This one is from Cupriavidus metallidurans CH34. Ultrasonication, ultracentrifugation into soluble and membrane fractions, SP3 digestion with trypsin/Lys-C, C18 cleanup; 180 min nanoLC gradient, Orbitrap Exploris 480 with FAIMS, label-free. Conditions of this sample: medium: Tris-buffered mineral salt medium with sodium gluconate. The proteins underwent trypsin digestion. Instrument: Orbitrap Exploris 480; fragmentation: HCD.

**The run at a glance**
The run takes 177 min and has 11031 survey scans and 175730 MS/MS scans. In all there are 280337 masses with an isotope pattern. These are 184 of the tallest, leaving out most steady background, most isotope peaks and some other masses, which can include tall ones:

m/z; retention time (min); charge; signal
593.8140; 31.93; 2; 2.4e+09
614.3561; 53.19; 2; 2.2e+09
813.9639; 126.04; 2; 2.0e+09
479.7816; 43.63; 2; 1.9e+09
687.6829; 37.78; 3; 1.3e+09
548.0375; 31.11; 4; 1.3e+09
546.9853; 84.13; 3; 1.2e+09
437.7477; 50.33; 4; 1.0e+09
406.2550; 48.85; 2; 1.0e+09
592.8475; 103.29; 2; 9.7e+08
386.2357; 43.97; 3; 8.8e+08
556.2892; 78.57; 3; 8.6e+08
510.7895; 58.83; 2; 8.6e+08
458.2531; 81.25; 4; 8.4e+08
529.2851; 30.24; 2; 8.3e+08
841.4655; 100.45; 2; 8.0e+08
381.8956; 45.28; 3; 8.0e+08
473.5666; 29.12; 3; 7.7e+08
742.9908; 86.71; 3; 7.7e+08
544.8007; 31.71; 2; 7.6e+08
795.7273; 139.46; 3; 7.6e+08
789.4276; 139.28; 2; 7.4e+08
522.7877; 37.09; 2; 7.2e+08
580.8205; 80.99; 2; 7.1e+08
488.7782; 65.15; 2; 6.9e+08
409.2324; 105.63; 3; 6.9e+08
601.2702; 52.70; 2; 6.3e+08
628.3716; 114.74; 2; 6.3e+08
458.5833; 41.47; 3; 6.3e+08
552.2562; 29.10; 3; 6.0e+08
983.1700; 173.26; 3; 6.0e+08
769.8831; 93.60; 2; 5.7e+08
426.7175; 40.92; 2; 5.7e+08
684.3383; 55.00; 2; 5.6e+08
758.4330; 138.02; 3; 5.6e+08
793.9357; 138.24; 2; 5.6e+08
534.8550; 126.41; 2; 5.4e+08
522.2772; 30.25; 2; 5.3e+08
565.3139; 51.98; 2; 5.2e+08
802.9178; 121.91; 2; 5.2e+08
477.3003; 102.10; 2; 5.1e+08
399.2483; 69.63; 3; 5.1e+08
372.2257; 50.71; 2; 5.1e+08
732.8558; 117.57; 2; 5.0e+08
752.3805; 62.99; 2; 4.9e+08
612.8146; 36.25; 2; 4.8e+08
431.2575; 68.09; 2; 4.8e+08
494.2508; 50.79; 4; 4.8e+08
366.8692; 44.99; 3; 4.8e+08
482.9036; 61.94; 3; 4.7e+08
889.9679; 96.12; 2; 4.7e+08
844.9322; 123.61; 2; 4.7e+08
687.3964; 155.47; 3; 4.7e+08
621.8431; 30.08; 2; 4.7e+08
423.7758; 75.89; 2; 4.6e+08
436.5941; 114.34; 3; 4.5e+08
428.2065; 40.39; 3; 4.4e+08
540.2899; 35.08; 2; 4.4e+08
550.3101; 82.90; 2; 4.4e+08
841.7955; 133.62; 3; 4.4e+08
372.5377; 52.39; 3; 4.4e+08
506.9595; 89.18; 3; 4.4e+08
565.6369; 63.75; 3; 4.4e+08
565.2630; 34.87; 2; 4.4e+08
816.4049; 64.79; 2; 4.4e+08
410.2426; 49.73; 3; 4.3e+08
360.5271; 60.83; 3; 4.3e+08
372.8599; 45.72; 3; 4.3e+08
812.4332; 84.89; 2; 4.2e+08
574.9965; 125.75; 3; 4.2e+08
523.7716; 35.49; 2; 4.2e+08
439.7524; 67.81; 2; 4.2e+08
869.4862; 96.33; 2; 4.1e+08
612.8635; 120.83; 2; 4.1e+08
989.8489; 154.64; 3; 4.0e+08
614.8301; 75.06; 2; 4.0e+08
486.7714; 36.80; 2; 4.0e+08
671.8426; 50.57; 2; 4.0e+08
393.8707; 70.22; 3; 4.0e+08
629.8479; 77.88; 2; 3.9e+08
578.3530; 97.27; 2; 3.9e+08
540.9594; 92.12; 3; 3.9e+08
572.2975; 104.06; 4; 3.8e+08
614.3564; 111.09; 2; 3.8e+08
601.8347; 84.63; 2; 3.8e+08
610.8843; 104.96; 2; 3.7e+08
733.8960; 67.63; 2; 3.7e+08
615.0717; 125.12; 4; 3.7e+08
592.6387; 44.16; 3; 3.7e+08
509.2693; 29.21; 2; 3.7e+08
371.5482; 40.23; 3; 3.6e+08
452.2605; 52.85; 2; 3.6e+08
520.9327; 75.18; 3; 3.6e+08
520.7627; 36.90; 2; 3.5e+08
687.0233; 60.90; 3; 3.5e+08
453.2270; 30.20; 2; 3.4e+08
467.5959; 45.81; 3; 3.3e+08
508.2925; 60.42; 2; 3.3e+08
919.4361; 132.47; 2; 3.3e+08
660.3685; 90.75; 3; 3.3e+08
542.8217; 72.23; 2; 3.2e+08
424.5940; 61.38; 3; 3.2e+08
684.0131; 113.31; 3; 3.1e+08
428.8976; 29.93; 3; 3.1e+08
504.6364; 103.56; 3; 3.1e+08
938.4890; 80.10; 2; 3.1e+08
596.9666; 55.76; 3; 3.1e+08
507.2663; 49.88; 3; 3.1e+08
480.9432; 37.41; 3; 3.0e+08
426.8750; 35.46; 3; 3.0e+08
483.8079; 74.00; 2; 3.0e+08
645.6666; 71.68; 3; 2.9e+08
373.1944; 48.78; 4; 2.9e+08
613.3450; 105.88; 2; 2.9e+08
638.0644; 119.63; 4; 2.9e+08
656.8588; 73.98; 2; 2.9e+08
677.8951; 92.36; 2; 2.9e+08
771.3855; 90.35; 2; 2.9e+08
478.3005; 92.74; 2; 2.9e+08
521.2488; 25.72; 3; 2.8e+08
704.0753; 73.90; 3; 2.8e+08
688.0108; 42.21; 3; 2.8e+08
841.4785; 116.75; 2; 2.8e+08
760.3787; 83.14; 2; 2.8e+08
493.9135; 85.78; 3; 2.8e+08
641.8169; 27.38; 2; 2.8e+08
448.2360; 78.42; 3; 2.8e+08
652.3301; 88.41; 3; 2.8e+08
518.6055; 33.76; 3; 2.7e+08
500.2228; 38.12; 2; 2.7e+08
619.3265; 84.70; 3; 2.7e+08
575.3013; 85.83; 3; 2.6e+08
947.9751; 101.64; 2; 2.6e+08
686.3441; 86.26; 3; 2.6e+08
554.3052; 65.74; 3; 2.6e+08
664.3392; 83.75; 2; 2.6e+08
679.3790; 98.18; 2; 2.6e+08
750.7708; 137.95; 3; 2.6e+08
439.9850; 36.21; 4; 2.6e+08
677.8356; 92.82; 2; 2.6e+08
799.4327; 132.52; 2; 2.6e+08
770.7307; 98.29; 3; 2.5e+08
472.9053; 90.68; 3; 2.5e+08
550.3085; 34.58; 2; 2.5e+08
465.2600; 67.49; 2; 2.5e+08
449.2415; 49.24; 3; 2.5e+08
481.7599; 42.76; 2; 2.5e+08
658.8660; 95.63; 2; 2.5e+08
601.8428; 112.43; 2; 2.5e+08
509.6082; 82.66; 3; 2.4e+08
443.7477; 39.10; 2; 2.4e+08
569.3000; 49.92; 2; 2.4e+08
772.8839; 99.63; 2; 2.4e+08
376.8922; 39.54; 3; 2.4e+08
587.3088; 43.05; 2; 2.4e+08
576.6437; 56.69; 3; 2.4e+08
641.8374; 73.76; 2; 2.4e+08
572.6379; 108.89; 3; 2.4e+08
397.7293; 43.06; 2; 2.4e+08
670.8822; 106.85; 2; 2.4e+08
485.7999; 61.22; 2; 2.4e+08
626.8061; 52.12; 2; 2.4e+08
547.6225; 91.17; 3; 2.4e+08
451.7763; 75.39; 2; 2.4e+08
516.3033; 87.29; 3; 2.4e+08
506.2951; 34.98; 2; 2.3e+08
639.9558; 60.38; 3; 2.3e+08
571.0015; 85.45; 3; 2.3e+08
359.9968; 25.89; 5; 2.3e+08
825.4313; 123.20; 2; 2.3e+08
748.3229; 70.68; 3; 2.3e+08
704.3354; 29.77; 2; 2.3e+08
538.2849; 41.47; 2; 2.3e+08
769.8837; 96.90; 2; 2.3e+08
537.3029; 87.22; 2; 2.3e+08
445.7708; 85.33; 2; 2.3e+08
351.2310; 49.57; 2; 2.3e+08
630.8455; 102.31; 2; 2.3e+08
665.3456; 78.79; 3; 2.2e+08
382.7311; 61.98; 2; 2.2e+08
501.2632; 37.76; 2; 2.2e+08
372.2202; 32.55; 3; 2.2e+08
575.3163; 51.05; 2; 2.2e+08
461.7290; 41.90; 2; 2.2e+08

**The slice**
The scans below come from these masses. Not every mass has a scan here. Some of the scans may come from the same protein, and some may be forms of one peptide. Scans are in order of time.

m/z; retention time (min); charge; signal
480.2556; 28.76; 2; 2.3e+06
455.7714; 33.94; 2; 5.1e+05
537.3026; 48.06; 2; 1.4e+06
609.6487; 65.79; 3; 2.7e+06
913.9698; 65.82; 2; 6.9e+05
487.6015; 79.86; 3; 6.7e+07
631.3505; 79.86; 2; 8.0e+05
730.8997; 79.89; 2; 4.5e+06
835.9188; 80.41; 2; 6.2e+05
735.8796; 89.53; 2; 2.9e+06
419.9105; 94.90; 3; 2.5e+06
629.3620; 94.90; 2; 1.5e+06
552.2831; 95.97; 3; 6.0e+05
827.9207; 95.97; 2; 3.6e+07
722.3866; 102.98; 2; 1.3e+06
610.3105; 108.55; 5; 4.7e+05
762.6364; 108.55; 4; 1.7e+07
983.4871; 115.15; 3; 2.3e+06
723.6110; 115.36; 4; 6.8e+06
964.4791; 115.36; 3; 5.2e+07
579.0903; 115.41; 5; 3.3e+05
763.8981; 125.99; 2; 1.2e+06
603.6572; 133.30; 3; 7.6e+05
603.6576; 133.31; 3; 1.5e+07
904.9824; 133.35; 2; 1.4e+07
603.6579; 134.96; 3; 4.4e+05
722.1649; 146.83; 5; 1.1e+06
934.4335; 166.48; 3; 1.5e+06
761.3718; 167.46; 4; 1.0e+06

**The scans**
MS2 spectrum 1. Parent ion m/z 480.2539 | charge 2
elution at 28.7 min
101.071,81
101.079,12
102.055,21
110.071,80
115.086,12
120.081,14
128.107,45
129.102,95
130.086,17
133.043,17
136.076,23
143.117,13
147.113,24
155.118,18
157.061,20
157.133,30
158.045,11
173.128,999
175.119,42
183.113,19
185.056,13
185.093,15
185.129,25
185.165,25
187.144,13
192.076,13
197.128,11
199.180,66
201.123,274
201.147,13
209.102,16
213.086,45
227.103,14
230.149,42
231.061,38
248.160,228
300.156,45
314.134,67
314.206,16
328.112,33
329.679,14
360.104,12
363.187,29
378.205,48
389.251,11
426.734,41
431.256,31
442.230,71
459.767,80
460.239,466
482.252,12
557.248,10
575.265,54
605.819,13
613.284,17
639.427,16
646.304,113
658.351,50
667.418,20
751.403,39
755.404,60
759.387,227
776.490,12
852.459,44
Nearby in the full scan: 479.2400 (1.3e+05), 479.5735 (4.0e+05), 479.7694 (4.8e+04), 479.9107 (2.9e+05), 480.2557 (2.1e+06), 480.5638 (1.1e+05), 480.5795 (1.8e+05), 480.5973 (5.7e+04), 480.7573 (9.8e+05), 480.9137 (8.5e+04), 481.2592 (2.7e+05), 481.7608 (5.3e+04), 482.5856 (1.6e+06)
Peptide call: TVLADPDTK, near certain, 99%
Source protein: Extra-cytoplasmatic solute receptor (bug, Q1LFC4)
Marked peaks:
129.102	y1-H2O+
130.086	y1-NH3+
147.113	y1+
157.133	int(LA-CO)
173.128	a2+
183.113	b2-H2O+
185.093	int(DP-CO)
185.129	int(LA)
201.123	b2+
213.086	int(DP)
230.149	y2-H2O+
248.160	y2+
300.156	int(LAD)
314.134	int(PDT)
314.206	b3+
328.112	int(DPD)
363.187	y3+
442.230	y4-H2O+
460.239	y4+
575.265	y5+
646.304	y6+
759.387	y7+

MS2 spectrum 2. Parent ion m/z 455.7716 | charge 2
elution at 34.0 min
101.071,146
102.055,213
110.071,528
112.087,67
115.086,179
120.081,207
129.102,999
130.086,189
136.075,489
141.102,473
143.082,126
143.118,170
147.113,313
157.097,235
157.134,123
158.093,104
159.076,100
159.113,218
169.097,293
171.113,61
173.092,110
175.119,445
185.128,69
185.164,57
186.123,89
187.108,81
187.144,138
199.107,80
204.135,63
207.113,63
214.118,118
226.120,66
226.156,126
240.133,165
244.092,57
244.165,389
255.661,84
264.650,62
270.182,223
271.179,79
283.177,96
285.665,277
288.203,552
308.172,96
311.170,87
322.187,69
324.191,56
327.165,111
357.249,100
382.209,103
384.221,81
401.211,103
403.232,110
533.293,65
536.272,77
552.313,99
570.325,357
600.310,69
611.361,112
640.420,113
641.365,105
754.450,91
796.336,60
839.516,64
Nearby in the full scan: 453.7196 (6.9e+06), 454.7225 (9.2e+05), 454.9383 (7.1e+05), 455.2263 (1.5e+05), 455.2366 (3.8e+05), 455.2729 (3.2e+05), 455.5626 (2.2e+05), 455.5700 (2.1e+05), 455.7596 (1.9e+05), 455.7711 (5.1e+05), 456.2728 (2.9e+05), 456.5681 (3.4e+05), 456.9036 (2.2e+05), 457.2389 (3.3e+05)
Peptide call: GVLAPAGTPK, near certain, 99%
Source protein: Extra-cytoplasmatic solute receptor (bug, Q1LFC4)
Marked peaks:
129.102	a2+
130.086	y1-NH3+
147.113	y1+
157.097	b2+
226.120	int(PAG)
226.156	y2-H2O+
240.133	int(APA)
244.165	y2+
270.182	b3+
285.665	y6++
327.165	int(PAGT)
384.221	y4-H2O+
552.313	y6-H2O+
570.325	y6+
641.365	y7+
754.450	y8+

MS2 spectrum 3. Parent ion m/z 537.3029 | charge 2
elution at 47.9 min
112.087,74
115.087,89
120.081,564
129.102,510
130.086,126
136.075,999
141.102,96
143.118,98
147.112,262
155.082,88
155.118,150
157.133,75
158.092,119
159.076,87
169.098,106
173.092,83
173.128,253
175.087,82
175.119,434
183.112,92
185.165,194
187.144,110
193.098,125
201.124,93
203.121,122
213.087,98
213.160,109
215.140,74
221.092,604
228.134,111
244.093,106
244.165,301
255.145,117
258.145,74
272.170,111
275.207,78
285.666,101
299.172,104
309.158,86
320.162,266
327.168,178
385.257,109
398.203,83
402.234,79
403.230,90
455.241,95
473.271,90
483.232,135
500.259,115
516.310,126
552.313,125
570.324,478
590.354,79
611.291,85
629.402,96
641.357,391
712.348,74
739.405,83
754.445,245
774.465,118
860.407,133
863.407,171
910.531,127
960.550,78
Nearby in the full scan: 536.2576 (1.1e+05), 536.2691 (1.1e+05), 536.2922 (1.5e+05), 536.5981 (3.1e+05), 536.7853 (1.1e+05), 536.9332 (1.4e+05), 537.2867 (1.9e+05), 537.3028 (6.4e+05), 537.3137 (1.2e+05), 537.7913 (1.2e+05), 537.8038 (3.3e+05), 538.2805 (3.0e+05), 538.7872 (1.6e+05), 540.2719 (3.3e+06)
Compared with scan 2, this peptide measures about 163.06 Da heavier. Shared peaks include that scan's y1+, y2+, y6+, y6++, y7+ and y8+. Shifted by that mass: that scan's b2+ to 320.162 (b3+ here).
Peptide call: YGVLAPAGTPK, near certain, 99%
Source protein: Extra-cytoplasmatic solute receptor (bug, Q1LFC4)
Marked peaks:
129.102	y1-H2O+
130.086	y1-NH3+
136.075	Imm-Y
141.102	int(AP-CO)
147.112	y1+
159.076	int(GT)
169.098	int(AP)
185.165	int(VL-CO)
193.098	a2+
213.160	int(VL)
221.092	b2+
228.134	y5-H2O++
244.165	y2+
285.666	y6++
320.162	b3+
327.168	int(PAGT)
402.234	y4+
473.271	y5+
552.313	y6-H2O+
570.324	y6+
641.357	y7+
754.445	y8+
910.531	y10+

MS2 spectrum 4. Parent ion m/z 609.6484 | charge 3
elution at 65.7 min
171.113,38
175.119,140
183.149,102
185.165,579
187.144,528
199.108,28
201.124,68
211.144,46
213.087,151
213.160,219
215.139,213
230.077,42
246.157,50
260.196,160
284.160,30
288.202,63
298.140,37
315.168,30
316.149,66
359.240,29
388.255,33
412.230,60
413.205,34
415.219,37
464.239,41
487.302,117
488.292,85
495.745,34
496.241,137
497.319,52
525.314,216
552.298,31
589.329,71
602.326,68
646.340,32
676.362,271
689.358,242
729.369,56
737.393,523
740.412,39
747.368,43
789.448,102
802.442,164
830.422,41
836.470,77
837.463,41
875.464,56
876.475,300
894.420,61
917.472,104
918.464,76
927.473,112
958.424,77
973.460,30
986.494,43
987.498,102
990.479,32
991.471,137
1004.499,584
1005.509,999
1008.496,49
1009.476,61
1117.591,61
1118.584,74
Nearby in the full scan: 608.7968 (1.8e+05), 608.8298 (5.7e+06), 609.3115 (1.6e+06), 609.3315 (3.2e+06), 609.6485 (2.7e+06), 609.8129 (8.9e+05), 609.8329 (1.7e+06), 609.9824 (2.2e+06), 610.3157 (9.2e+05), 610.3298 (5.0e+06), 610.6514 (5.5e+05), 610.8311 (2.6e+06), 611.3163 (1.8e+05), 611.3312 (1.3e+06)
Peptide call: RSPALPDVPTM[+15.9949]EEAGLK, near certain, 99%
Source protein: Extra-cytoplasmatic solute receptor (bug, Q1LFC4)
Marked peaks:
260.196	y2+
388.255	y4+
412.230	b4+
464.239	y9-CH4SO++
496.241	y9++
497.319	a5+
525.314	b5+
646.340	y6+
737.393	b7+
830.422	y8-CH4SO+
894.420	y8+
927.473	y9-CH4SO+
973.460	y9-H2O+
991.471	y9+
1117.591	b11-CH4SO+
Apparently also in the isolation window: VLSDLSDQLAR, charge 2, m/z 608.83; its peaks: y1+ 175.119, b2+ 213.160, y2+ 246.157, y3+ 359.240, b4+ 415.219, y5+ 602.326, y6+ 689.358, y7+ 802.442, y8+ 917.472, y9+ 1004.499

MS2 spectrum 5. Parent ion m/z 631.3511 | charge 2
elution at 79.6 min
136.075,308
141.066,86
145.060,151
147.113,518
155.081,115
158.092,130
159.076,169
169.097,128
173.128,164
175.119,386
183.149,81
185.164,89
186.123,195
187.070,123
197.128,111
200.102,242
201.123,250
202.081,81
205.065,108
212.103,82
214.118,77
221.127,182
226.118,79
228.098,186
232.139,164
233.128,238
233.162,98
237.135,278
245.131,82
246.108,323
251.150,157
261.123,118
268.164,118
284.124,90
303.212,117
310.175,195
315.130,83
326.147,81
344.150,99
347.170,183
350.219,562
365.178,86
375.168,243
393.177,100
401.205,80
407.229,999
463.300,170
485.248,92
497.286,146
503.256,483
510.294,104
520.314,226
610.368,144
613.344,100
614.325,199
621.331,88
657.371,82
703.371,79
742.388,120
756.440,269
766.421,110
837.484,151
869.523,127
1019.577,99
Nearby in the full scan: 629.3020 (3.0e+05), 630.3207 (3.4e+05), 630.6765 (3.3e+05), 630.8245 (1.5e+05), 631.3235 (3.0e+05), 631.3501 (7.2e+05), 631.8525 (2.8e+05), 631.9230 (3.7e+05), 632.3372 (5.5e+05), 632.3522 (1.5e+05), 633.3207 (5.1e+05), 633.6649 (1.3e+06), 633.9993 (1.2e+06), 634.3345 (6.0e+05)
Peptide call: SGTFIVHIPYK, near certain, 99%
Source protein: Extra-cytoplasmatic solute receptor (bug, Q1LFC4)
Marked peaks:
136.075	Imm-Y
145.060	b2+
147.113	y1+
228.098	b3-H2O+
246.108	b3+
310.175	y2+
350.219	int(IVH)
375.168	b4-H2O+
393.177	b4+
407.229	y3+
463.300	int(IVHI)
497.286	int(FIVH)
520.314	y4+
657.371	y5+
742.388	b7+
756.440	y6+
869.523	y7+

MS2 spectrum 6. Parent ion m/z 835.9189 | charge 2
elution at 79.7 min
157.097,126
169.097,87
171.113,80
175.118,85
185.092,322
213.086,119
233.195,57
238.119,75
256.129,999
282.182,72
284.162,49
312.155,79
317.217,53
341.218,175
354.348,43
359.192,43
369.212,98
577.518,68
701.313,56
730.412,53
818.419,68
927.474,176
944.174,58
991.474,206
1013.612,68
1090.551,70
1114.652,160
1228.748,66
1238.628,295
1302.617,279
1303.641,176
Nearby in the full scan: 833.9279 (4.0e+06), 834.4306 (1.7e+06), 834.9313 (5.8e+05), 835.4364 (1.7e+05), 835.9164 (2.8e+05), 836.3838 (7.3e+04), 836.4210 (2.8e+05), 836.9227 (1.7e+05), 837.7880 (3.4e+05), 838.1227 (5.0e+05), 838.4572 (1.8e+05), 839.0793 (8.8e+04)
Against scan 4, this peptide measures about 156.10 Da lighter. Shared peaks include that scan's y9+. Shifted by that mass: that scan's b4+ to 256.129 (b3+ here), b5+ to 369.212 (b4+ here).
Peptide call: SPALPDVPTM[+15.9949]EEAGLK, very likely, 90%
Source protein: Extra-cytoplasmatic solute receptor (bug, Q1LFC4)
Marked peaks:
157.097	a2+
169.097	int(PA)
171.113	int(GL)
185.092	b2+
213.086	int(PD)
238.119	b3-H2O+
256.129	b3+
282.182	int(PAL)
312.155	int(PDV)
317.217	y3+
341.218	a4+
369.212	b4+
927.474	y9-CH4SO+
991.474	y9+
1090.551	y10+
1238.628	y12-CH4SO+
1302.617	y12+

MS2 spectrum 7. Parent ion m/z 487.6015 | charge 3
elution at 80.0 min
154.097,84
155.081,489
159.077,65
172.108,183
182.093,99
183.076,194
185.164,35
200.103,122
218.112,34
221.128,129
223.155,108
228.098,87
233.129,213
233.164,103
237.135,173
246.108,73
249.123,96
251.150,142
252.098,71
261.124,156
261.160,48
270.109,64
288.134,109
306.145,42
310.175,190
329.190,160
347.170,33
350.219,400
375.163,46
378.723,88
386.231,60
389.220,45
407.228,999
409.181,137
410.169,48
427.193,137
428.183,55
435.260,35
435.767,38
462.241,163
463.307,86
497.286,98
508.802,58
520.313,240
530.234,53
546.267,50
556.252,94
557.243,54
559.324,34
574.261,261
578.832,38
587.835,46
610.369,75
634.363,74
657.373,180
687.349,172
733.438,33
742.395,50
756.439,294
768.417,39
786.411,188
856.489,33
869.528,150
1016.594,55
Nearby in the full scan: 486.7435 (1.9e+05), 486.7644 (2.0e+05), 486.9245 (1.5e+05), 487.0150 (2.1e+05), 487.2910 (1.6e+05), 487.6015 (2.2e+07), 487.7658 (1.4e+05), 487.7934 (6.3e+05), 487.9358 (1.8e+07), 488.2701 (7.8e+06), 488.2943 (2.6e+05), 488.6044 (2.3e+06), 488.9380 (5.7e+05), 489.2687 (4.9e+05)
Against scan 5, this peptide measures about 199.10 Da heavier. The two peak together, so the shorter may have broken off the longer in the ion source. The peaks in common include that scan's y2+, y3+, y4+, y5+, y6+ and y7+.
Peptide call: QASGTFIVHIPYK, near certain, 99%
Source protein: Extra-cytoplasmatic solute receptor (bug, Q1LFC4)
Marked peaks:
159.077	int(AS)
172.108	a2+
182.093	b2-H2O+
183.076	b2-NH3+
200.103	b2+
221.128	int(TF-CO)
223.155	int(HI-CO)
228.098	int(SGT-H2O)
233.129	int(PY-CO)
233.164	int(FI-CO)
237.135	int(VH)
246.108	int(SGT)
249.123	int(TF)
251.150	int(HI)
261.124	int(PY)
261.160	int(FI)
270.109	b3-NH3+
288.134	int(GTF-H2O)
306.145	int(GTF)
310.175	y2+
329.190	y5++
350.219	int(IVH)
378.723	y6++
389.220	y3-H2O+
407.228	y3+
427.193	b5-H2O+
462.241	b9-H2O++
497.286	int(FIVH)
508.802	y8++
520.313	y4+
559.324	y9++
574.261	b6-H2O+
578.832	y10-H2O++
587.835	y10++
657.373	y5+
687.349	b7-H2O+
756.439	y6+
786.411	b8-H2O+
869.528	y7+
1016.594	y8+

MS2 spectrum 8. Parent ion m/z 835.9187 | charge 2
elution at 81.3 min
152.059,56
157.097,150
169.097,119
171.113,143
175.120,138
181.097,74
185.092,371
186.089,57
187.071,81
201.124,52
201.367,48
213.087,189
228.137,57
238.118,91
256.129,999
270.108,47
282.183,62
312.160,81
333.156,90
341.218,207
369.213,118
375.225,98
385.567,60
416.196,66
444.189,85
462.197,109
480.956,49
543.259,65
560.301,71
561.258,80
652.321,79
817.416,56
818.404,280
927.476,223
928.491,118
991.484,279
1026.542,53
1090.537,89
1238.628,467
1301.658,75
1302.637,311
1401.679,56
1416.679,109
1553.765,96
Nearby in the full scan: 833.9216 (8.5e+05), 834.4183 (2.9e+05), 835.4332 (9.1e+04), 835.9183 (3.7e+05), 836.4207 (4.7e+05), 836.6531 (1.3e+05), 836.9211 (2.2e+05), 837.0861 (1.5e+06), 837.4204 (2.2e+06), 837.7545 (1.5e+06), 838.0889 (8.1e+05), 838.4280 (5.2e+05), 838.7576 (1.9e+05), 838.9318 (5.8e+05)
The same precursor as scan 6, but 2 min later. The peaks in common include scan 6's b2+, b3+, b4+, y9+, y10+ and y12+.
Peptide call: SPALPDVPTM[+15.9949]EEAGLK, very likely, 90%
Source protein: Extra-cytoplasmatic solute receptor (bug, Q1LFC4)
Marked peaks:
157.097	a2+
185.092	b2+
228.137	a3+
238.118	b3-H2O+
256.129	b3+
282.183	int(PAL)
341.218	a4+
369.213	b4+
927.476	y9-CH4SO+
991.484	y9+
1026.542	y10-CH4SO+
1090.537	y10+
1238.628	y12-CH4SO+
1302.637	y12+

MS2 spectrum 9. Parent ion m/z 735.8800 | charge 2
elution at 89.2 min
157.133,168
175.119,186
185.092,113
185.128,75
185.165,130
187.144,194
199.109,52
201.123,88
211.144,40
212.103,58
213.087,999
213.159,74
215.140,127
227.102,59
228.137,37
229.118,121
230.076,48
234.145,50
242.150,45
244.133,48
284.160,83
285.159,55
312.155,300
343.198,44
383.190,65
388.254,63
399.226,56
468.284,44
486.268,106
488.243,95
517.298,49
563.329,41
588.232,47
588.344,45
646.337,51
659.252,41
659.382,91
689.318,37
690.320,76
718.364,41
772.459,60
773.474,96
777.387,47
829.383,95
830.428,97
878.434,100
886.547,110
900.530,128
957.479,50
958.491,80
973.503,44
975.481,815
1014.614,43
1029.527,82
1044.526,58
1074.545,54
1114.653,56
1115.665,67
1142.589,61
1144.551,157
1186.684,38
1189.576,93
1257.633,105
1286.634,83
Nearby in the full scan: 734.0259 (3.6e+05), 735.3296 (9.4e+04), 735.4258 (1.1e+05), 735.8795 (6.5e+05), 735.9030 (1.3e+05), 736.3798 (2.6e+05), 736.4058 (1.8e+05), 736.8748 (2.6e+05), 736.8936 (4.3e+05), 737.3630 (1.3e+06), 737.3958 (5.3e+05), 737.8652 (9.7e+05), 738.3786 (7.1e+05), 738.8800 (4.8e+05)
Peptide call: ALPDVPTMEEAGLK, near certain, 99%
Source protein: Extra-cytoplasmatic solute receptor (bug, Q1LFC4)
Marked peaks:
157.133	a2+
185.128	b2+
242.150	int(AGL)
312.155	int(PDV)
388.254	y4+
488.243	y9++
517.298	y5+
588.232	int(PTMEE)
646.337	y6+
777.387	y7+
878.434	y8+
957.479	y9-H2O+
975.481	y9+
1074.545	y10+
1189.576	y11+
1286.634	y12+

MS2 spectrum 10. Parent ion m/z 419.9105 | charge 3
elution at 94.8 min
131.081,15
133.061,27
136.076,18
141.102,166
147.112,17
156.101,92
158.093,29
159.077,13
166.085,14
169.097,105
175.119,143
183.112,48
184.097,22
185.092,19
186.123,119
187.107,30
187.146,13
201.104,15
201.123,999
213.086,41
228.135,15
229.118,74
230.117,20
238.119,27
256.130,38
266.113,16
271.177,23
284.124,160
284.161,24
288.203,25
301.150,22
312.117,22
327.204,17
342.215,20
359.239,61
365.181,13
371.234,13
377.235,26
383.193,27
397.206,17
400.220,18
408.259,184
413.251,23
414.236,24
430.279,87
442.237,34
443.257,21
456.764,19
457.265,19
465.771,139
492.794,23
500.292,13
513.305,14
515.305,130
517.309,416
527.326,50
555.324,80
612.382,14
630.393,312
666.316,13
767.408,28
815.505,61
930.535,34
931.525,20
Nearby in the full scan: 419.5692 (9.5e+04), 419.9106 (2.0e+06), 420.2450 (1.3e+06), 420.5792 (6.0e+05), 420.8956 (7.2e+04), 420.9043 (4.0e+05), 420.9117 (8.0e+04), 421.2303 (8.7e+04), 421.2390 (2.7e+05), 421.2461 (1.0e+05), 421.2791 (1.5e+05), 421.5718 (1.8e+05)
Peptide call: DIVDK[+57.0215]LSAALR, very likely, 90%
Source protein: Extra-cytoplasmatic solute receptor (bug, Q1LFC4)
Marked peaks:
131.081	int(SA-CO)
158.093	y1-NH3+
159.077	int(SA)
175.119	y1+
201.123	a2+
229.118	b2+
271.177	y2-NH3+
288.203	y2+
301.150	int(DK[+57.0215])
342.215	y3-NH3+
359.239	y3+
400.220	int(VDK[+57.0215])
408.259	y7++
413.251	y4-NH3+
414.236	prec-NH3+++
430.279	y4+
456.764	y8-H2O++
457.265	y8-H2O++ M+1
465.771	y8++
513.305	int(IVDK[+57.0215])
515.305	y9++
517.309	y5+
612.382	y6-H2O+
630.393	y6+
815.505	y7+
930.535	y8+

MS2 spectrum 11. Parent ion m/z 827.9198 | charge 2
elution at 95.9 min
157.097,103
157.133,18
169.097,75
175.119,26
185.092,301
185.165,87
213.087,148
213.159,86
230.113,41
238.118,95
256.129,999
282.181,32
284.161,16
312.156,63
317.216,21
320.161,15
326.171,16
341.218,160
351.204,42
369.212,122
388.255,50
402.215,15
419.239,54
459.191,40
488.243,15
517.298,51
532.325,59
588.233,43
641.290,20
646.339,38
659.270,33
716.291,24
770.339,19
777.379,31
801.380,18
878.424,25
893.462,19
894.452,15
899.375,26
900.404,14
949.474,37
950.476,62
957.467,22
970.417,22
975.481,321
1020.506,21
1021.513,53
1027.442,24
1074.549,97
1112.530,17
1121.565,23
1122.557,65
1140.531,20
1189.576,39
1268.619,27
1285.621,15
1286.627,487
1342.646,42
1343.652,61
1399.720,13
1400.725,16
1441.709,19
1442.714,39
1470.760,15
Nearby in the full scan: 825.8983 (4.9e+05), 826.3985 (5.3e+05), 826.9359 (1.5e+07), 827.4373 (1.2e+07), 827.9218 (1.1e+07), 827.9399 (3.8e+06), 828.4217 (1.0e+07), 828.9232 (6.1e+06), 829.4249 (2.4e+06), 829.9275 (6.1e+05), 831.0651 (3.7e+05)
Compared with scan 8, the neutral mass is about 16.00 Da lighter. Recurring here: scan 8's b2+, b3+ and b4+. Shifted by that mass: scan 8's y9+ to 975.481, y10+ to 1074.549, y12+ to 1286.627.
Peptide call: SPALPDVPTMEEAGLK, near certain, 99%
Source protein: Extra-cytoplasmatic solute receptor (bug, Q1LFC4)
Marked peaks:
157.097	a2+
169.097	int(PA)
185.092	b2+
213.087	int(PD)
238.118	b3-H2O+
256.129	b3+
282.181	int(PAL)
312.156	int(PDV)
317.216	y3+
326.171	int(LPD)
341.218	a4+
351.204	b4-H2O+
369.212	b4+
388.255	y4+
459.191	int(PTME)
488.243	y9++
517.298	y5+
588.233	int(PTMEE)
646.339	y6+
659.270	int(PTMEEA)
777.379	y7+
878.424	y8+
957.467	y9-H2O+
975.481	y9+
1074.549	y10+
1189.576	y11+
1268.619	y12-H2O+
1286.627	y12+
1399.720	y13+
1400.725	y13+ M+1
1470.760	y14+
Apparently also in the isolation window: LVVGYTAGGSTDIPFR, charge 2, m/z 826.94; its peaks: y1+ 175.119, b2+ 213.159, y3+ 419.239, y4+ 532.325, y9+ 949.474, y10+ 1020.506, y11+ 1121.565

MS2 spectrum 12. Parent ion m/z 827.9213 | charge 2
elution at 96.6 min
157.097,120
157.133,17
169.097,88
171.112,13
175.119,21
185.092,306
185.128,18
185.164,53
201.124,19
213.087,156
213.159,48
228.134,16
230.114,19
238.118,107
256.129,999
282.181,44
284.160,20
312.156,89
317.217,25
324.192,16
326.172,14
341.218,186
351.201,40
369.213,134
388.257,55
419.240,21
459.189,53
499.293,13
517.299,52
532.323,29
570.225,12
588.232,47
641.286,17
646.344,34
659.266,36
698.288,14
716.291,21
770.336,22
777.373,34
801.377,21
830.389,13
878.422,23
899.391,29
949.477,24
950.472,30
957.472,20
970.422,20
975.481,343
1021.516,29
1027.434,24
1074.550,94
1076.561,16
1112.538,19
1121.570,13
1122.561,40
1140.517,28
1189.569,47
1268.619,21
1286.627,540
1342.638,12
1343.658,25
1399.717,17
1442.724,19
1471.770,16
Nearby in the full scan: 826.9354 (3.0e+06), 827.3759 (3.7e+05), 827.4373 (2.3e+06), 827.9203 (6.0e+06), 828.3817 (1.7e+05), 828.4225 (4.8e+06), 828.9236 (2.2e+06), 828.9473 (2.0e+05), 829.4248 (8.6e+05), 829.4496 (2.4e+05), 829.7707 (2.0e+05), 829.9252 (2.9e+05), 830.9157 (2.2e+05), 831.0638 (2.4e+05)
Same precursor as scan 11. The peaks in common include scan 11's y6+, y7+, y8+, y9+, y10+, y11+, y12+ and y13+.
Peptide call: SPALPDVPTMEEAGLK, near certain, 99%
Source protein: Extra-cytoplasmatic solute receptor (bug, Q1LFC4)
Marked peaks:
157.097	a2+
157.133	int(AL-CO)
169.097	int(PA)
171.112	int(GL)
185.092	b2+
185.128	int(AL)
213.087	int(PD)
228.134	a3+
238.118	b3-H2O+
256.129	b3+
282.181	int(PAL)
312.156	int(PDV)
317.217	y3+
326.172	int(LPD)
341.218	a4+
351.201	b4-H2O+
369.213	b4+
388.257	y4+
459.189	int(PTME)
499.293	y5-H2O+
517.299	y5+
588.232	int(PTMEE)
646.344	y6+
659.266	int(PTMEEA)
777.373	y7+
878.422	y8+
957.472	y9-H2O+
975.481	y9+
1074.550	y10+
1189.569	y11+
1268.619	y12-H2O+
1286.627	y12+
1399.717	y13+

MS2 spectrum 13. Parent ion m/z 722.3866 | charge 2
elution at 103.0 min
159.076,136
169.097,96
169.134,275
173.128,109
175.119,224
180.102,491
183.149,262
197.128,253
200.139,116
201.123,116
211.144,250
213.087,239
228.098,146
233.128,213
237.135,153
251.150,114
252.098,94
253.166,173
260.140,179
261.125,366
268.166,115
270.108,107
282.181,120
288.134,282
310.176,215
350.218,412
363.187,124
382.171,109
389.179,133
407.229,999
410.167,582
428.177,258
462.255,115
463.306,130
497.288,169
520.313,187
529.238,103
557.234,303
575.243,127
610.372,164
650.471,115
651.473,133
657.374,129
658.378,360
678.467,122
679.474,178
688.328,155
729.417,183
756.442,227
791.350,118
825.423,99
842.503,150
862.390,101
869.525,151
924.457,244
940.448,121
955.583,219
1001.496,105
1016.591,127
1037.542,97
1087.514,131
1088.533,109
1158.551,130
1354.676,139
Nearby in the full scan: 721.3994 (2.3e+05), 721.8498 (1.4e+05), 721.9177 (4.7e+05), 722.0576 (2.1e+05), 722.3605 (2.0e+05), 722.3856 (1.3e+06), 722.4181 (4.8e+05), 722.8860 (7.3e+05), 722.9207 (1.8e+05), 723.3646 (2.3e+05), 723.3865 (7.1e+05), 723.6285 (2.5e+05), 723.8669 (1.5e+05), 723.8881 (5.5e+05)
Relative to scan 7, this peptide measures about 17.02 Da lighter. Shared peaks include that scan's y2+, y3+, y4+, y5+, y6+, y7+ and y8+.
Peptide call: [-17.0265]-QASGTFIVHIPYK, near certain, 99%
Source protein: Extra-cytoplasmatic solute receptor (bug, Q1LFC4)
Marked peaks:
252.098	b3-H2O+
270.108	b3+
310.176	y2+
350.218	int(IVH)
407.229	y3+
410.167	b5-H2O+
428.177	b5+
497.288	int(FIVH)
520.313	y4+
557.234	b6-H2O+
575.243	b6+
657.374	y5+
688.328	b7+
756.442	y6+
869.525	y7+
924.457	b9+
1016.591	y8+
1037.542	b10+
Apparently also in the isolation window: LM[+15.9949]QVLLAPVVSEK, charge 2, m/z 721.92; its peaks: b2+ 261.125, y3+ 363.187, y4+ 462.255, y6+ 658.378, y7+ 729.417, y8+ 842.503, y9+ 955.583

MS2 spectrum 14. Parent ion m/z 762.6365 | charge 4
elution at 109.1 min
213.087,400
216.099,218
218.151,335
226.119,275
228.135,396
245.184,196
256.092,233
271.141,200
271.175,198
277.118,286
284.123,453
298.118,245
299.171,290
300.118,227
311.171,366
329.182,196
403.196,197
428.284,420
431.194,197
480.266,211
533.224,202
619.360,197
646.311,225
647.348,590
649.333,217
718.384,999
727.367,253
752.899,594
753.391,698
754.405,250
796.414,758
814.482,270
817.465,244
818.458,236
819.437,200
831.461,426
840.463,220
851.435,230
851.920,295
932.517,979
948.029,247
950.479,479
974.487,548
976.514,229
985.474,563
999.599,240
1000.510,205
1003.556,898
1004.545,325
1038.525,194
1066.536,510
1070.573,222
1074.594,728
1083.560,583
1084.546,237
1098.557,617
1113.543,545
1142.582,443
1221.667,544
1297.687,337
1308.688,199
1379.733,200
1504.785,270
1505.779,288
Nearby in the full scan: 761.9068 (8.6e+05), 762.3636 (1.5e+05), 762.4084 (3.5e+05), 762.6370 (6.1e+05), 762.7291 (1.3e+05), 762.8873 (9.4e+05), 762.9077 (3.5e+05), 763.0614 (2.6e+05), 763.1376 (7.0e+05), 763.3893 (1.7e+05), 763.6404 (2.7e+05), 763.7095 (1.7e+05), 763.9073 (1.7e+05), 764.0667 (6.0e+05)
Peptide call: AKLEFQGAEPAWQSPDAFAATIASEQKR, very likely, 90%
Source protein: Extra-cytoplasmatic solute receptor (bug, Q1LFC4)
Marked peaks:
284.123	int(PDA)
300.118	int(SPD)
431.194	int(PDAF)
647.348	y5+
718.384	y6+
752.899	y14++
796.414	y15++
831.461	y7+
851.435	y16-H2O++
851.920	y16-NH3++
932.517	y8+
974.487	b9+
1003.556	y9+
1074.594	y10+
1142.582	b11+
1221.667	y11+
1504.785	y14+
1505.779	y14+ M+1

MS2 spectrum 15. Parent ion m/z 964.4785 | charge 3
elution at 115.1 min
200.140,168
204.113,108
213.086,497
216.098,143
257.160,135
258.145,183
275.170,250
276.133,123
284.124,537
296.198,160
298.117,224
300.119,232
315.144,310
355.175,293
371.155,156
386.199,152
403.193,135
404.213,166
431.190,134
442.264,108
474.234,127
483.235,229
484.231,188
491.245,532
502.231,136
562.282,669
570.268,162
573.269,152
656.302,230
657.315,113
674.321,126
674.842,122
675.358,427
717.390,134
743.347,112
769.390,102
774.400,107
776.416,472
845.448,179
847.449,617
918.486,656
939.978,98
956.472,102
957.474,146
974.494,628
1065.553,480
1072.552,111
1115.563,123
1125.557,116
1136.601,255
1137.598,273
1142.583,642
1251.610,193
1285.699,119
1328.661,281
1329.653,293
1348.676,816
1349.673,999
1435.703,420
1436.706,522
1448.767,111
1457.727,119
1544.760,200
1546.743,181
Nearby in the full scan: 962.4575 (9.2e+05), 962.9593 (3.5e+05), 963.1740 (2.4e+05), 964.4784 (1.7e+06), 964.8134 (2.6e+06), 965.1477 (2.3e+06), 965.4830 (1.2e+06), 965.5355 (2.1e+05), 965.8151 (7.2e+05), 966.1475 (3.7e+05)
Compared with scan 14, the neutral mass is about 156.10 Da lighter. Shared peaks include that scan's b9+ and b11+. Moved by the same mass: scan 14's y5+ to 491.245 (y4+ here), y6+ to 562.282 (y5+ here), y7+ to 675.358 (y6+ here), y8+ to 776.416 (y7+ here), y9+ to 847.449 (y8+ here).
Peptide call: AKLEFQGAEPAWQSPDAFAATIASEQK, near certain, 99%
Source protein: Extra-cytoplasmatic solute receptor (bug, Q1LFC4)
Marked peaks:
200.140	b2+
213.086	int(PD)
216.098	int(QS)
257.160	y2-H2O+
258.145	y2-NH3+
275.170	y2+
276.133	int(FQ)
284.124	int(PDA)
296.198	b3-NH3+
300.119	int(SPD)
315.144	int(WQ)
355.175	int(PAW)
371.155	int(SPDA)
386.199	y3-H2O+
404.213	y3+
431.190	int(PDAF)
442.264	b4+
483.235	int(PAWQ)
491.245	y4+
502.231	int(PDAFA)
562.282	y5+
570.268	int(PAWQS)
573.269	int(PDAFAA)
674.842	y13++
675.358	y6+
717.390	b6+
776.416	y7+
845.448	b8+
847.449	y8+
918.486	y9+
956.472	b9-H2O+
957.474	b9-NH3+
974.494	b9+
1065.553	y10+
1125.557	b11-NH3+
1136.601	y11+
1137.598	y11+ M+1
1142.583	b11+
1251.610	y12+
1328.661	b12+
1329.653	b12+ M+1
1348.676	y13+
1349.673	y13+ M+1
1435.703	y14+
1436.706	y14+ M+1
1546.743	y15-NH3+

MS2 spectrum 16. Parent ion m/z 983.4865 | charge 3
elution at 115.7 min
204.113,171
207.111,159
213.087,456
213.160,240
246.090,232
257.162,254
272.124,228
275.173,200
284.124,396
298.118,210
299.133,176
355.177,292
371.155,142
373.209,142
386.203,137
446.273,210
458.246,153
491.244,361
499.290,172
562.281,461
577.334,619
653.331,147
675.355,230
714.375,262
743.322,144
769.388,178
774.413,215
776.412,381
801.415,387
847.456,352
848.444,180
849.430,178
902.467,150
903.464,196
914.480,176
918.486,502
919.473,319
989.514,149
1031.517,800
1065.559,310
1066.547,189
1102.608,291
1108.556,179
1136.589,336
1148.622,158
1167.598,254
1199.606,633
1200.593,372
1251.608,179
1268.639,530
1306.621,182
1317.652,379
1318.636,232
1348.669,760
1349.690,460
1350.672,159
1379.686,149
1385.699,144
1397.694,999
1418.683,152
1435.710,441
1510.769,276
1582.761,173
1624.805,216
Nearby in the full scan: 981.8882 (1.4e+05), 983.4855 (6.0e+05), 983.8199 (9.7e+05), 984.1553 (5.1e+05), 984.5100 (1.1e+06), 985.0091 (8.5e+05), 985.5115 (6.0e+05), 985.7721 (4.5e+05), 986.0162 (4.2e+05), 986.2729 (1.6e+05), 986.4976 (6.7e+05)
Compared with scan 15, the neutral mass is about 57.02 Da heavier. Recurring here: that scan's y7+, y8+, y9+, y10+, y11+, y12+, y13+ and y14+. Shifted by that mass: that scan's b2+ to 257.162, b4+ to 499.290, b6+ to 774.413, b8+ to 902.467, b9+ to 1031.517.
Peptide call: AK[+57.0215]LEFQGAEPAWQSPDAFAATIASEQK, likely, 70%
Source protein: Extra-cytoplasmatic solute receptor (bug, Q1LFC4), if the peptide is right
Marked peaks:
213.087	int(PD)
257.162	b2+
275.173	y2+
284.124	int(PDA)
355.177	int(PAW)
371.155	int(SPDA)
373.209	int(TIAS)
386.203	y3-H2O+
491.244	y4+
499.290	b4+
562.281	y5+
675.355	y6+
774.413	b6+
776.412	y7+
847.456	y8+
849.430	b15++
902.467	b8+
918.486	y9+
1031.517	b9+
1065.559	y10+
1136.589	y11+
1199.606	b11+
1251.608	y12+
1348.669	y13+
1385.699	b12+
1418.683	y14-NH3+
1435.710	y14+
1582.761	b14-H2O+

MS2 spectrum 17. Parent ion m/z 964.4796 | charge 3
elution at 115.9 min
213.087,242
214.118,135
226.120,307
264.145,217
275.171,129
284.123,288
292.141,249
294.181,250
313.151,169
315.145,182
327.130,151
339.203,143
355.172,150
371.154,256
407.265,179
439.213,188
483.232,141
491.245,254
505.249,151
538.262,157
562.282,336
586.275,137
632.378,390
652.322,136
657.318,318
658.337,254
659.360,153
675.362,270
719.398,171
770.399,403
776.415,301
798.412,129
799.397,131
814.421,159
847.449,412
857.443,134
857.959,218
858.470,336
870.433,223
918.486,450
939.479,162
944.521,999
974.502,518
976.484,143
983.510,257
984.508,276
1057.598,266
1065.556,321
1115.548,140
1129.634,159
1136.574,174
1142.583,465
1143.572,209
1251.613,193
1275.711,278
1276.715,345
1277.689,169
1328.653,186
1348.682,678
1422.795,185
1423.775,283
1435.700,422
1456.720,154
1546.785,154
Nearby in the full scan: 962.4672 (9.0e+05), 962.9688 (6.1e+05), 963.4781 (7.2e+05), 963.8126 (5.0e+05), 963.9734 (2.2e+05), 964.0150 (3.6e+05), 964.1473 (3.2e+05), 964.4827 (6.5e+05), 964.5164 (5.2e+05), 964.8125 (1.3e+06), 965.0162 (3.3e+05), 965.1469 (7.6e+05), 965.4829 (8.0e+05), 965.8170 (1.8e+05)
Same precursor as scan 15. The peaks in common include scan 15's y6+, y7+, y8+, y9+, y10+, y12+, y13+ and y14+.
Peptide call: AKLEFQGAEPAWQSPDAFAATIASEQK, near certain, 99%
Source protein: Extra-cytoplasmatic solute receptor (bug, Q1LFC4)
Marked peaks:
275.171	y2+
284.123	int(PDA)
313.151	int(QSP)
371.154	int(SPDA)
483.232	int(PAWQ)
491.245	y4+
562.282	y5+
658.337	y6-NH3+
675.362	y6+
776.415	y7+
847.449	y8+
918.486	y9+
974.502	b9+
1065.556	y10+
1142.583	b11+
1251.613	y12+
1328.653	b12+
1348.682	y13+
1435.700	y14+
1456.720	b13+

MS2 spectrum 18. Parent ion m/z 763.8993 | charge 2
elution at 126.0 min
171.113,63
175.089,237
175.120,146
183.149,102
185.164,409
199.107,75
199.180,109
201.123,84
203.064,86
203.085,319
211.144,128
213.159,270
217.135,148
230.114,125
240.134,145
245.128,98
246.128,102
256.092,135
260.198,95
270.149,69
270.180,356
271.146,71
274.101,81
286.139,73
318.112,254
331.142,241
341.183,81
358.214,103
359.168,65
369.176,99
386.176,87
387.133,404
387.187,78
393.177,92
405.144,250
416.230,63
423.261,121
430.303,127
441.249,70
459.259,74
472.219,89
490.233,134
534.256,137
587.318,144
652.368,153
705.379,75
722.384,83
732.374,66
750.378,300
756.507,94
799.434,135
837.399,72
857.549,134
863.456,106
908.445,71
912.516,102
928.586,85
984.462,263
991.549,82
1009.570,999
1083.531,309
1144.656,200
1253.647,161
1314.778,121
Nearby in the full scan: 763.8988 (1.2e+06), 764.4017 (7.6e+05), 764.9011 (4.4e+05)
Peptide call: MADSIPLFTQYIK, near certain, 99%
Source protein: Extra-cytoplasmatic solute receptor (bug, Q1LFC4)
Marked peaks:
175.089	a2+
203.085	b2+
260.198	y2+
318.112	b3+
358.214	int(PLF)
387.133	b4-H2O+
387.187	int(ADSI)
393.177	int(TQY)
405.144	b4+
423.261	y3+
459.259	int(PLFT)
587.318	int(PLFTQ)
652.368	y5+
750.378	int(PLFTQY)
799.434	y6+
912.516	y7+
1009.570	y8+

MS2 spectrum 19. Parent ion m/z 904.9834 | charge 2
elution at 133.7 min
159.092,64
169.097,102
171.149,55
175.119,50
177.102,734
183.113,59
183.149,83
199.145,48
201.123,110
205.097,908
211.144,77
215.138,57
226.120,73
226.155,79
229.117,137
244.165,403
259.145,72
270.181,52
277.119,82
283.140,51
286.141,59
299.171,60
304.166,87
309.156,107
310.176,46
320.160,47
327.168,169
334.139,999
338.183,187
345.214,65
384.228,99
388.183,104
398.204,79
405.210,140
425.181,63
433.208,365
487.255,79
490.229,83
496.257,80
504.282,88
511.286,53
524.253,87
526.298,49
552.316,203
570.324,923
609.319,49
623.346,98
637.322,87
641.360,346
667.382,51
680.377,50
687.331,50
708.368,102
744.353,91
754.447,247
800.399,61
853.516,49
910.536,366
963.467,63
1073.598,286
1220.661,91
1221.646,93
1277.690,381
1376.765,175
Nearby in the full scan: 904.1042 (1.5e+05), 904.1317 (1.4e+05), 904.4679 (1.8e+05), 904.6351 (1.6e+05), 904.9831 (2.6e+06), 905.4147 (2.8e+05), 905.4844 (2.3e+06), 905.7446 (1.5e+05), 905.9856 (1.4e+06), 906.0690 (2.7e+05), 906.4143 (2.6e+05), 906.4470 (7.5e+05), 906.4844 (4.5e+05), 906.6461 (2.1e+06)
Against scan 3, this peptide measures about 735.36 Da heavier. The peaks in common include that scan's y2+, y6+, y7+, y8+ and y10+.
Peptide call: GFEVVGFYGVLAPAGTPK, near certain, 99%
Source protein: Extra-cytoplasmatic solute receptor (bug, Q1LFC4)
Marked peaks:
169.097	int(AP)
171.149	int(VV-CO)
177.102	a2+
199.145	int(VV)
201.123	int(EV-CO)
205.097	b2+
226.120	int(PAG)
226.155	y2-H2O+
229.117	int(EV)
244.165	y2+
270.181	int(GVL)
277.119	int(FE)
304.166	int(VGF)
320.160	int(YGV)
327.168	int(PAGT)
334.139	b3+
345.214	y3+
384.228	y4-H2O+
405.210	a4+
425.181	int(GFYG)
433.208	b4+
552.316	y6-H2O+
570.324	y6+
623.346	y7-H2O+
641.360	y7+
754.447	y8+
853.516	y9+
910.536	y10+
1073.598	y11+
1220.661	y12+
1277.690	y13+
1376.765	y14+

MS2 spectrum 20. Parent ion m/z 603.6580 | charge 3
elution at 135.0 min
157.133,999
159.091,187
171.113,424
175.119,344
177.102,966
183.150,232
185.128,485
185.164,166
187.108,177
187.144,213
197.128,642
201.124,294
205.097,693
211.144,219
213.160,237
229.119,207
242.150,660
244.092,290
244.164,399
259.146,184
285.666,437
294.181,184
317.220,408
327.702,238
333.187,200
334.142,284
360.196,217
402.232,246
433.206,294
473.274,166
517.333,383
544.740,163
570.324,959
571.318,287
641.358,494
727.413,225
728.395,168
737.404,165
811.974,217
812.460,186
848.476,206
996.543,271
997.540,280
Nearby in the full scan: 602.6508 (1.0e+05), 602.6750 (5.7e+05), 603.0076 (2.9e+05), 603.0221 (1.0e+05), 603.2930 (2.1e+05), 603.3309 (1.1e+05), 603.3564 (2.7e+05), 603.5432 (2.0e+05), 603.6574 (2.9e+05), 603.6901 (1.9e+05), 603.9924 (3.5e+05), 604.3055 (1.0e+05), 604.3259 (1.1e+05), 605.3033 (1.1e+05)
Same neutral mass as scan 19, in a different charge state. Recurring here: scan 19's b2+, b3+, b4+, y2+, y6+ and y7+.
Peptide call: GFEVVGFYGVLAPAGTPK, very likely, 90%
Source protein: Extra-cytoplasmatic solute receptor (bug, Q1LFC4)
Marked peaks:
177.102	a2+
205.097	b2+
244.164	y2+
285.666	y6++
334.142	b3+
402.232	y4+
433.206	b4+
473.274	y5+
570.324	y6+
641.358	y7+

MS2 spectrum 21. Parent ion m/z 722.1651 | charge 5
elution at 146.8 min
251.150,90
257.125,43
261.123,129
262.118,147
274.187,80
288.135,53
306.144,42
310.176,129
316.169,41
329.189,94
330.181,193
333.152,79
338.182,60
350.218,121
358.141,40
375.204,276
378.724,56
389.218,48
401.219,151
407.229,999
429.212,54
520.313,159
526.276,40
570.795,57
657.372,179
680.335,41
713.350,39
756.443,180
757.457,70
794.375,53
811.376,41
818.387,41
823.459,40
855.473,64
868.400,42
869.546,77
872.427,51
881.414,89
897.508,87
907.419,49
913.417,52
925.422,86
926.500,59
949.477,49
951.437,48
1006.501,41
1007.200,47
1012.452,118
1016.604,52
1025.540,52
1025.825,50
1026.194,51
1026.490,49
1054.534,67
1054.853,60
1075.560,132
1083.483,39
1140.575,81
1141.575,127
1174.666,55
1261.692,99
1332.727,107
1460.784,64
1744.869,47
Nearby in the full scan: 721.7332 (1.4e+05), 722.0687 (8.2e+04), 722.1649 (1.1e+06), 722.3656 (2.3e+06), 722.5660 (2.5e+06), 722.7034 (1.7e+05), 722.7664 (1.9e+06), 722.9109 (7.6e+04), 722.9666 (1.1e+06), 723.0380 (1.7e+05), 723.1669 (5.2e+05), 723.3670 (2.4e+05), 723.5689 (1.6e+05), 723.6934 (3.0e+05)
Against scan 7, this peptide measures about 2146.01 Da heavier. The peaks in common include that scan's y2+, y3+, y4+, y5+, y5++, y6+, y6++ and y8+.
Peptide call: LNFASGGNGGISHLMPEMFK[+58.0055]QASGTFIVHIPYK, likely, 70%
Source protein: Extra-cytoplasmatic solute receptor (bug, Q1LFC4), if the peptide is right
Marked peaks:
251.150	int(HL)
261.123	int(PY)
262.118	int(NF)
288.135	int(FAS-H2O)
306.144	int(FAS)
310.176	y2+
329.189	y5++
338.182	int(ISH)
350.218	int(IVH)
358.141	int(MPE)
375.204	b3+
378.724	y6++
389.218	y3-H2O+
407.229	y3+
429.212	b4-NH3+
520.313	y4+
657.372	y5+
756.443	y6+
818.387	b9+
907.419	b18++
913.417	b26+++
949.477	y25+++
1006.501	y27+++
1016.604	y8+
1054.534	y29+++
1141.575	y19++
1174.666	y10+
1261.692	y11+
1332.727	y12+
1460.784	y13+

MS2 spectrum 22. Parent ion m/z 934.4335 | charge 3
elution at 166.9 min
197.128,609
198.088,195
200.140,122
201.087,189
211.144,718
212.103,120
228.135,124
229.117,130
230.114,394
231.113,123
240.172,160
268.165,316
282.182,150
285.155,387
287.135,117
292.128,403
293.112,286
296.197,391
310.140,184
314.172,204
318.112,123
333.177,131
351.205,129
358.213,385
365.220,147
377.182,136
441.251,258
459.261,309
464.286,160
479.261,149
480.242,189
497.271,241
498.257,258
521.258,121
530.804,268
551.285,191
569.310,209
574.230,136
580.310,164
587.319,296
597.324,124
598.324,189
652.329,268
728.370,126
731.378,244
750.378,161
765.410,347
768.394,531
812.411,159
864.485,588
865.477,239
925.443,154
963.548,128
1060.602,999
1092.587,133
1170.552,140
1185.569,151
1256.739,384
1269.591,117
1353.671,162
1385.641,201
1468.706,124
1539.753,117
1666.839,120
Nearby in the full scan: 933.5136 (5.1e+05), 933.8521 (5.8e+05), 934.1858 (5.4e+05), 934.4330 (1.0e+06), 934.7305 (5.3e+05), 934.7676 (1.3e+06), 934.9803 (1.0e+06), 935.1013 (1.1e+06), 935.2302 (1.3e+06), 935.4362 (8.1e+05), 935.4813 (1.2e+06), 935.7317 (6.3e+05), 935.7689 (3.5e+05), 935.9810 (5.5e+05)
Peptide call: GSAPALTDVMGGQAEMMADSIPLFTQY, very likely, 90%
Source protein: Extra-cytoplasmatic solute receptor (bug, Q1LFC4)
Marked peaks:
198.088	b3-H2O+
292.128	y2-H2O+
293.112	y2-NH3+
310.140	y2+
479.261	b6-H2O+
497.271	b6+
580.310	b7-H2O+
598.324	b7+
750.378	y6-H2O+
768.394	y6+
812.411	b9+
925.443	b10-H2O+
1185.569	b13+
1385.641	b15+

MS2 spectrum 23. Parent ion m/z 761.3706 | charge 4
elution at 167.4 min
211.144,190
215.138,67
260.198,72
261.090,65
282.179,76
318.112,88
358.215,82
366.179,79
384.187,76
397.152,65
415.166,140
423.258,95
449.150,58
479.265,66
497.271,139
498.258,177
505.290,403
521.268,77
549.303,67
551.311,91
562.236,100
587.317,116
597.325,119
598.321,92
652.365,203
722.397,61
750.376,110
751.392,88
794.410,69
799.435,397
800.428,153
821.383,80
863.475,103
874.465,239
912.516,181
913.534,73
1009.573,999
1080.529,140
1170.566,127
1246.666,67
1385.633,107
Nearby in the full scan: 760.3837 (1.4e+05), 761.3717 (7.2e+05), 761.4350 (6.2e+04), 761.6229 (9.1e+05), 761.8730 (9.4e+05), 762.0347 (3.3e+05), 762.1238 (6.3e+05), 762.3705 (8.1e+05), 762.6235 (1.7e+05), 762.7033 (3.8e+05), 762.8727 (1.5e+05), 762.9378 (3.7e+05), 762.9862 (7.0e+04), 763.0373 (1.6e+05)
Compared with scan 22, this peptide measures about 241.17 Da heavier. The peaks in common include that scan's b6+, b7+ and b15+. Shifted by that mass: that scan's y2+ to 551.311 (y4+ here), y6+ to 1009.573 (y8+ here).
Peptide call: GSAPALTDVMGGQAEMMADSIPLFTQYIK, very likely, 90%
Source protein: Extra-cytoplasmatic solute receptor (bug, Q1LFC4)
Marked peaks:
211.144	int(IP)
215.138	int(LT)
260.198	y2+
261.090	int(EM)
282.179	int(PAL)
318.112	int(MAD)
366.179	b5-H2O+
384.187	b5+
423.258	y3+
449.150	int(MMAD)
479.265	b6-H2O+
497.271	b6+
498.258	int(PALTD)
505.290	y8++
551.311	y4+
587.317	int(PLFTQ)
597.325	int(PALTDV)
598.321	b7+
652.365	y5+
750.376	int(PLFTQY)
794.410	b9-H2O+
799.435	y6+
912.516	y7+
1009.573	y8+
1385.633	b15+

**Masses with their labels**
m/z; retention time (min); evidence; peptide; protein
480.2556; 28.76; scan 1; TVLADPDTK; bug
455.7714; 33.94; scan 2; GVLAPAGTPK; bug
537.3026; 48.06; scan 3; YGVLAPAGTPK; bug
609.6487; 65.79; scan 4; RSPALPDVPTM[+15.9949]EEAGLK; bug
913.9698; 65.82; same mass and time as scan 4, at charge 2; RSPALPDVPTM[+15.9949]EEAGLK; bug
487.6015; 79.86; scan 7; QASGTFIVHIPYK; bug
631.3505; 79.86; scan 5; SGTFIVHIPYK; bug
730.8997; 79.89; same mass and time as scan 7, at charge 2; QASGTFIVHIPYK; bug
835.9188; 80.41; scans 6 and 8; SPALPDVPTM[+15.9949]EEAGLK; bug
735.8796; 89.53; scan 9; ALPDVPTMEEAGLK; bug
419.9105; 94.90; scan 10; DIVDK[+57.0215]LSAALR; bug
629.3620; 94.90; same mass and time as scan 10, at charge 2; DIVDK[+57.0215]LSAALR; bug
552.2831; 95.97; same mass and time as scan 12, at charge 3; SPALPDVPTMEEAGLK; bug
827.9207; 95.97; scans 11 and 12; SPALPDVPTMEEAGLK; bug
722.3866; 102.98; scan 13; [-17.0265]-QASGTFIVHIPYK; bug
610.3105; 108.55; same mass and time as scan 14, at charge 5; AKLEFQGAEPAWQSPDAFAATIASEQKR; bug
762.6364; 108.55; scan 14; AKLEFQGAEPAWQSPDAFAATIASEQKR; bug
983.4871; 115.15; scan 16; AK[+57.0215]LEFQGAEPAWQSPDAFAATIASEQK (uncertain); bug, if the peptide is right
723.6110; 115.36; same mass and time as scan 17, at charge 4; AKLEFQGAEPAWQSPDAFAATIASEQK; bug
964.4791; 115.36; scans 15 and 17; AKLEFQGAEPAWQSPDAFAATIASEQK; bug
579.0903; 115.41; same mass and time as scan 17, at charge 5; AKLEFQGAEPAWQSPDAFAATIASEQK; bug
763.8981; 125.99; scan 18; MADSIPLFTQYIK; bug
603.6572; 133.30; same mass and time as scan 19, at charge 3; GFEVVGFYGVLAPAGTPK; bug
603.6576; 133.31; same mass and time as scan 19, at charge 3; GFEVVGFYGVLAPAGTPK; bug
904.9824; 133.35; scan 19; GFEVVGFYGVLAPAGTPK; bug
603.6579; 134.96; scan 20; GFEVVGFYGVLAPAGTPK; bug
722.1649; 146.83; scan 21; LNFASGGNGGISHLMPEMFK[+58.0055]QASGTFIVHIPYK (uncertain); bug, if the peptide is right
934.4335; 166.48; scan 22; GSAPALTDVMGGQAEMMADSIPLFTQY; bug
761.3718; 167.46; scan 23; GSAPALTDVMGGQAEMMADSIPLFTQYIK; bug

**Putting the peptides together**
- Scans 1, 2, 3, 4, 5, 6, 7, 8, 9, 10, 11, 12, 13, 14, 15, 17, 18, 19, 20, 22 and 23: 15 peptides of Extra-cytoplasmatic solute receptor (bug, Q1LFC4). These scans cover residues 203-244 and 258-340 of its 353 residues. Scans 16 and 21 may belong here too.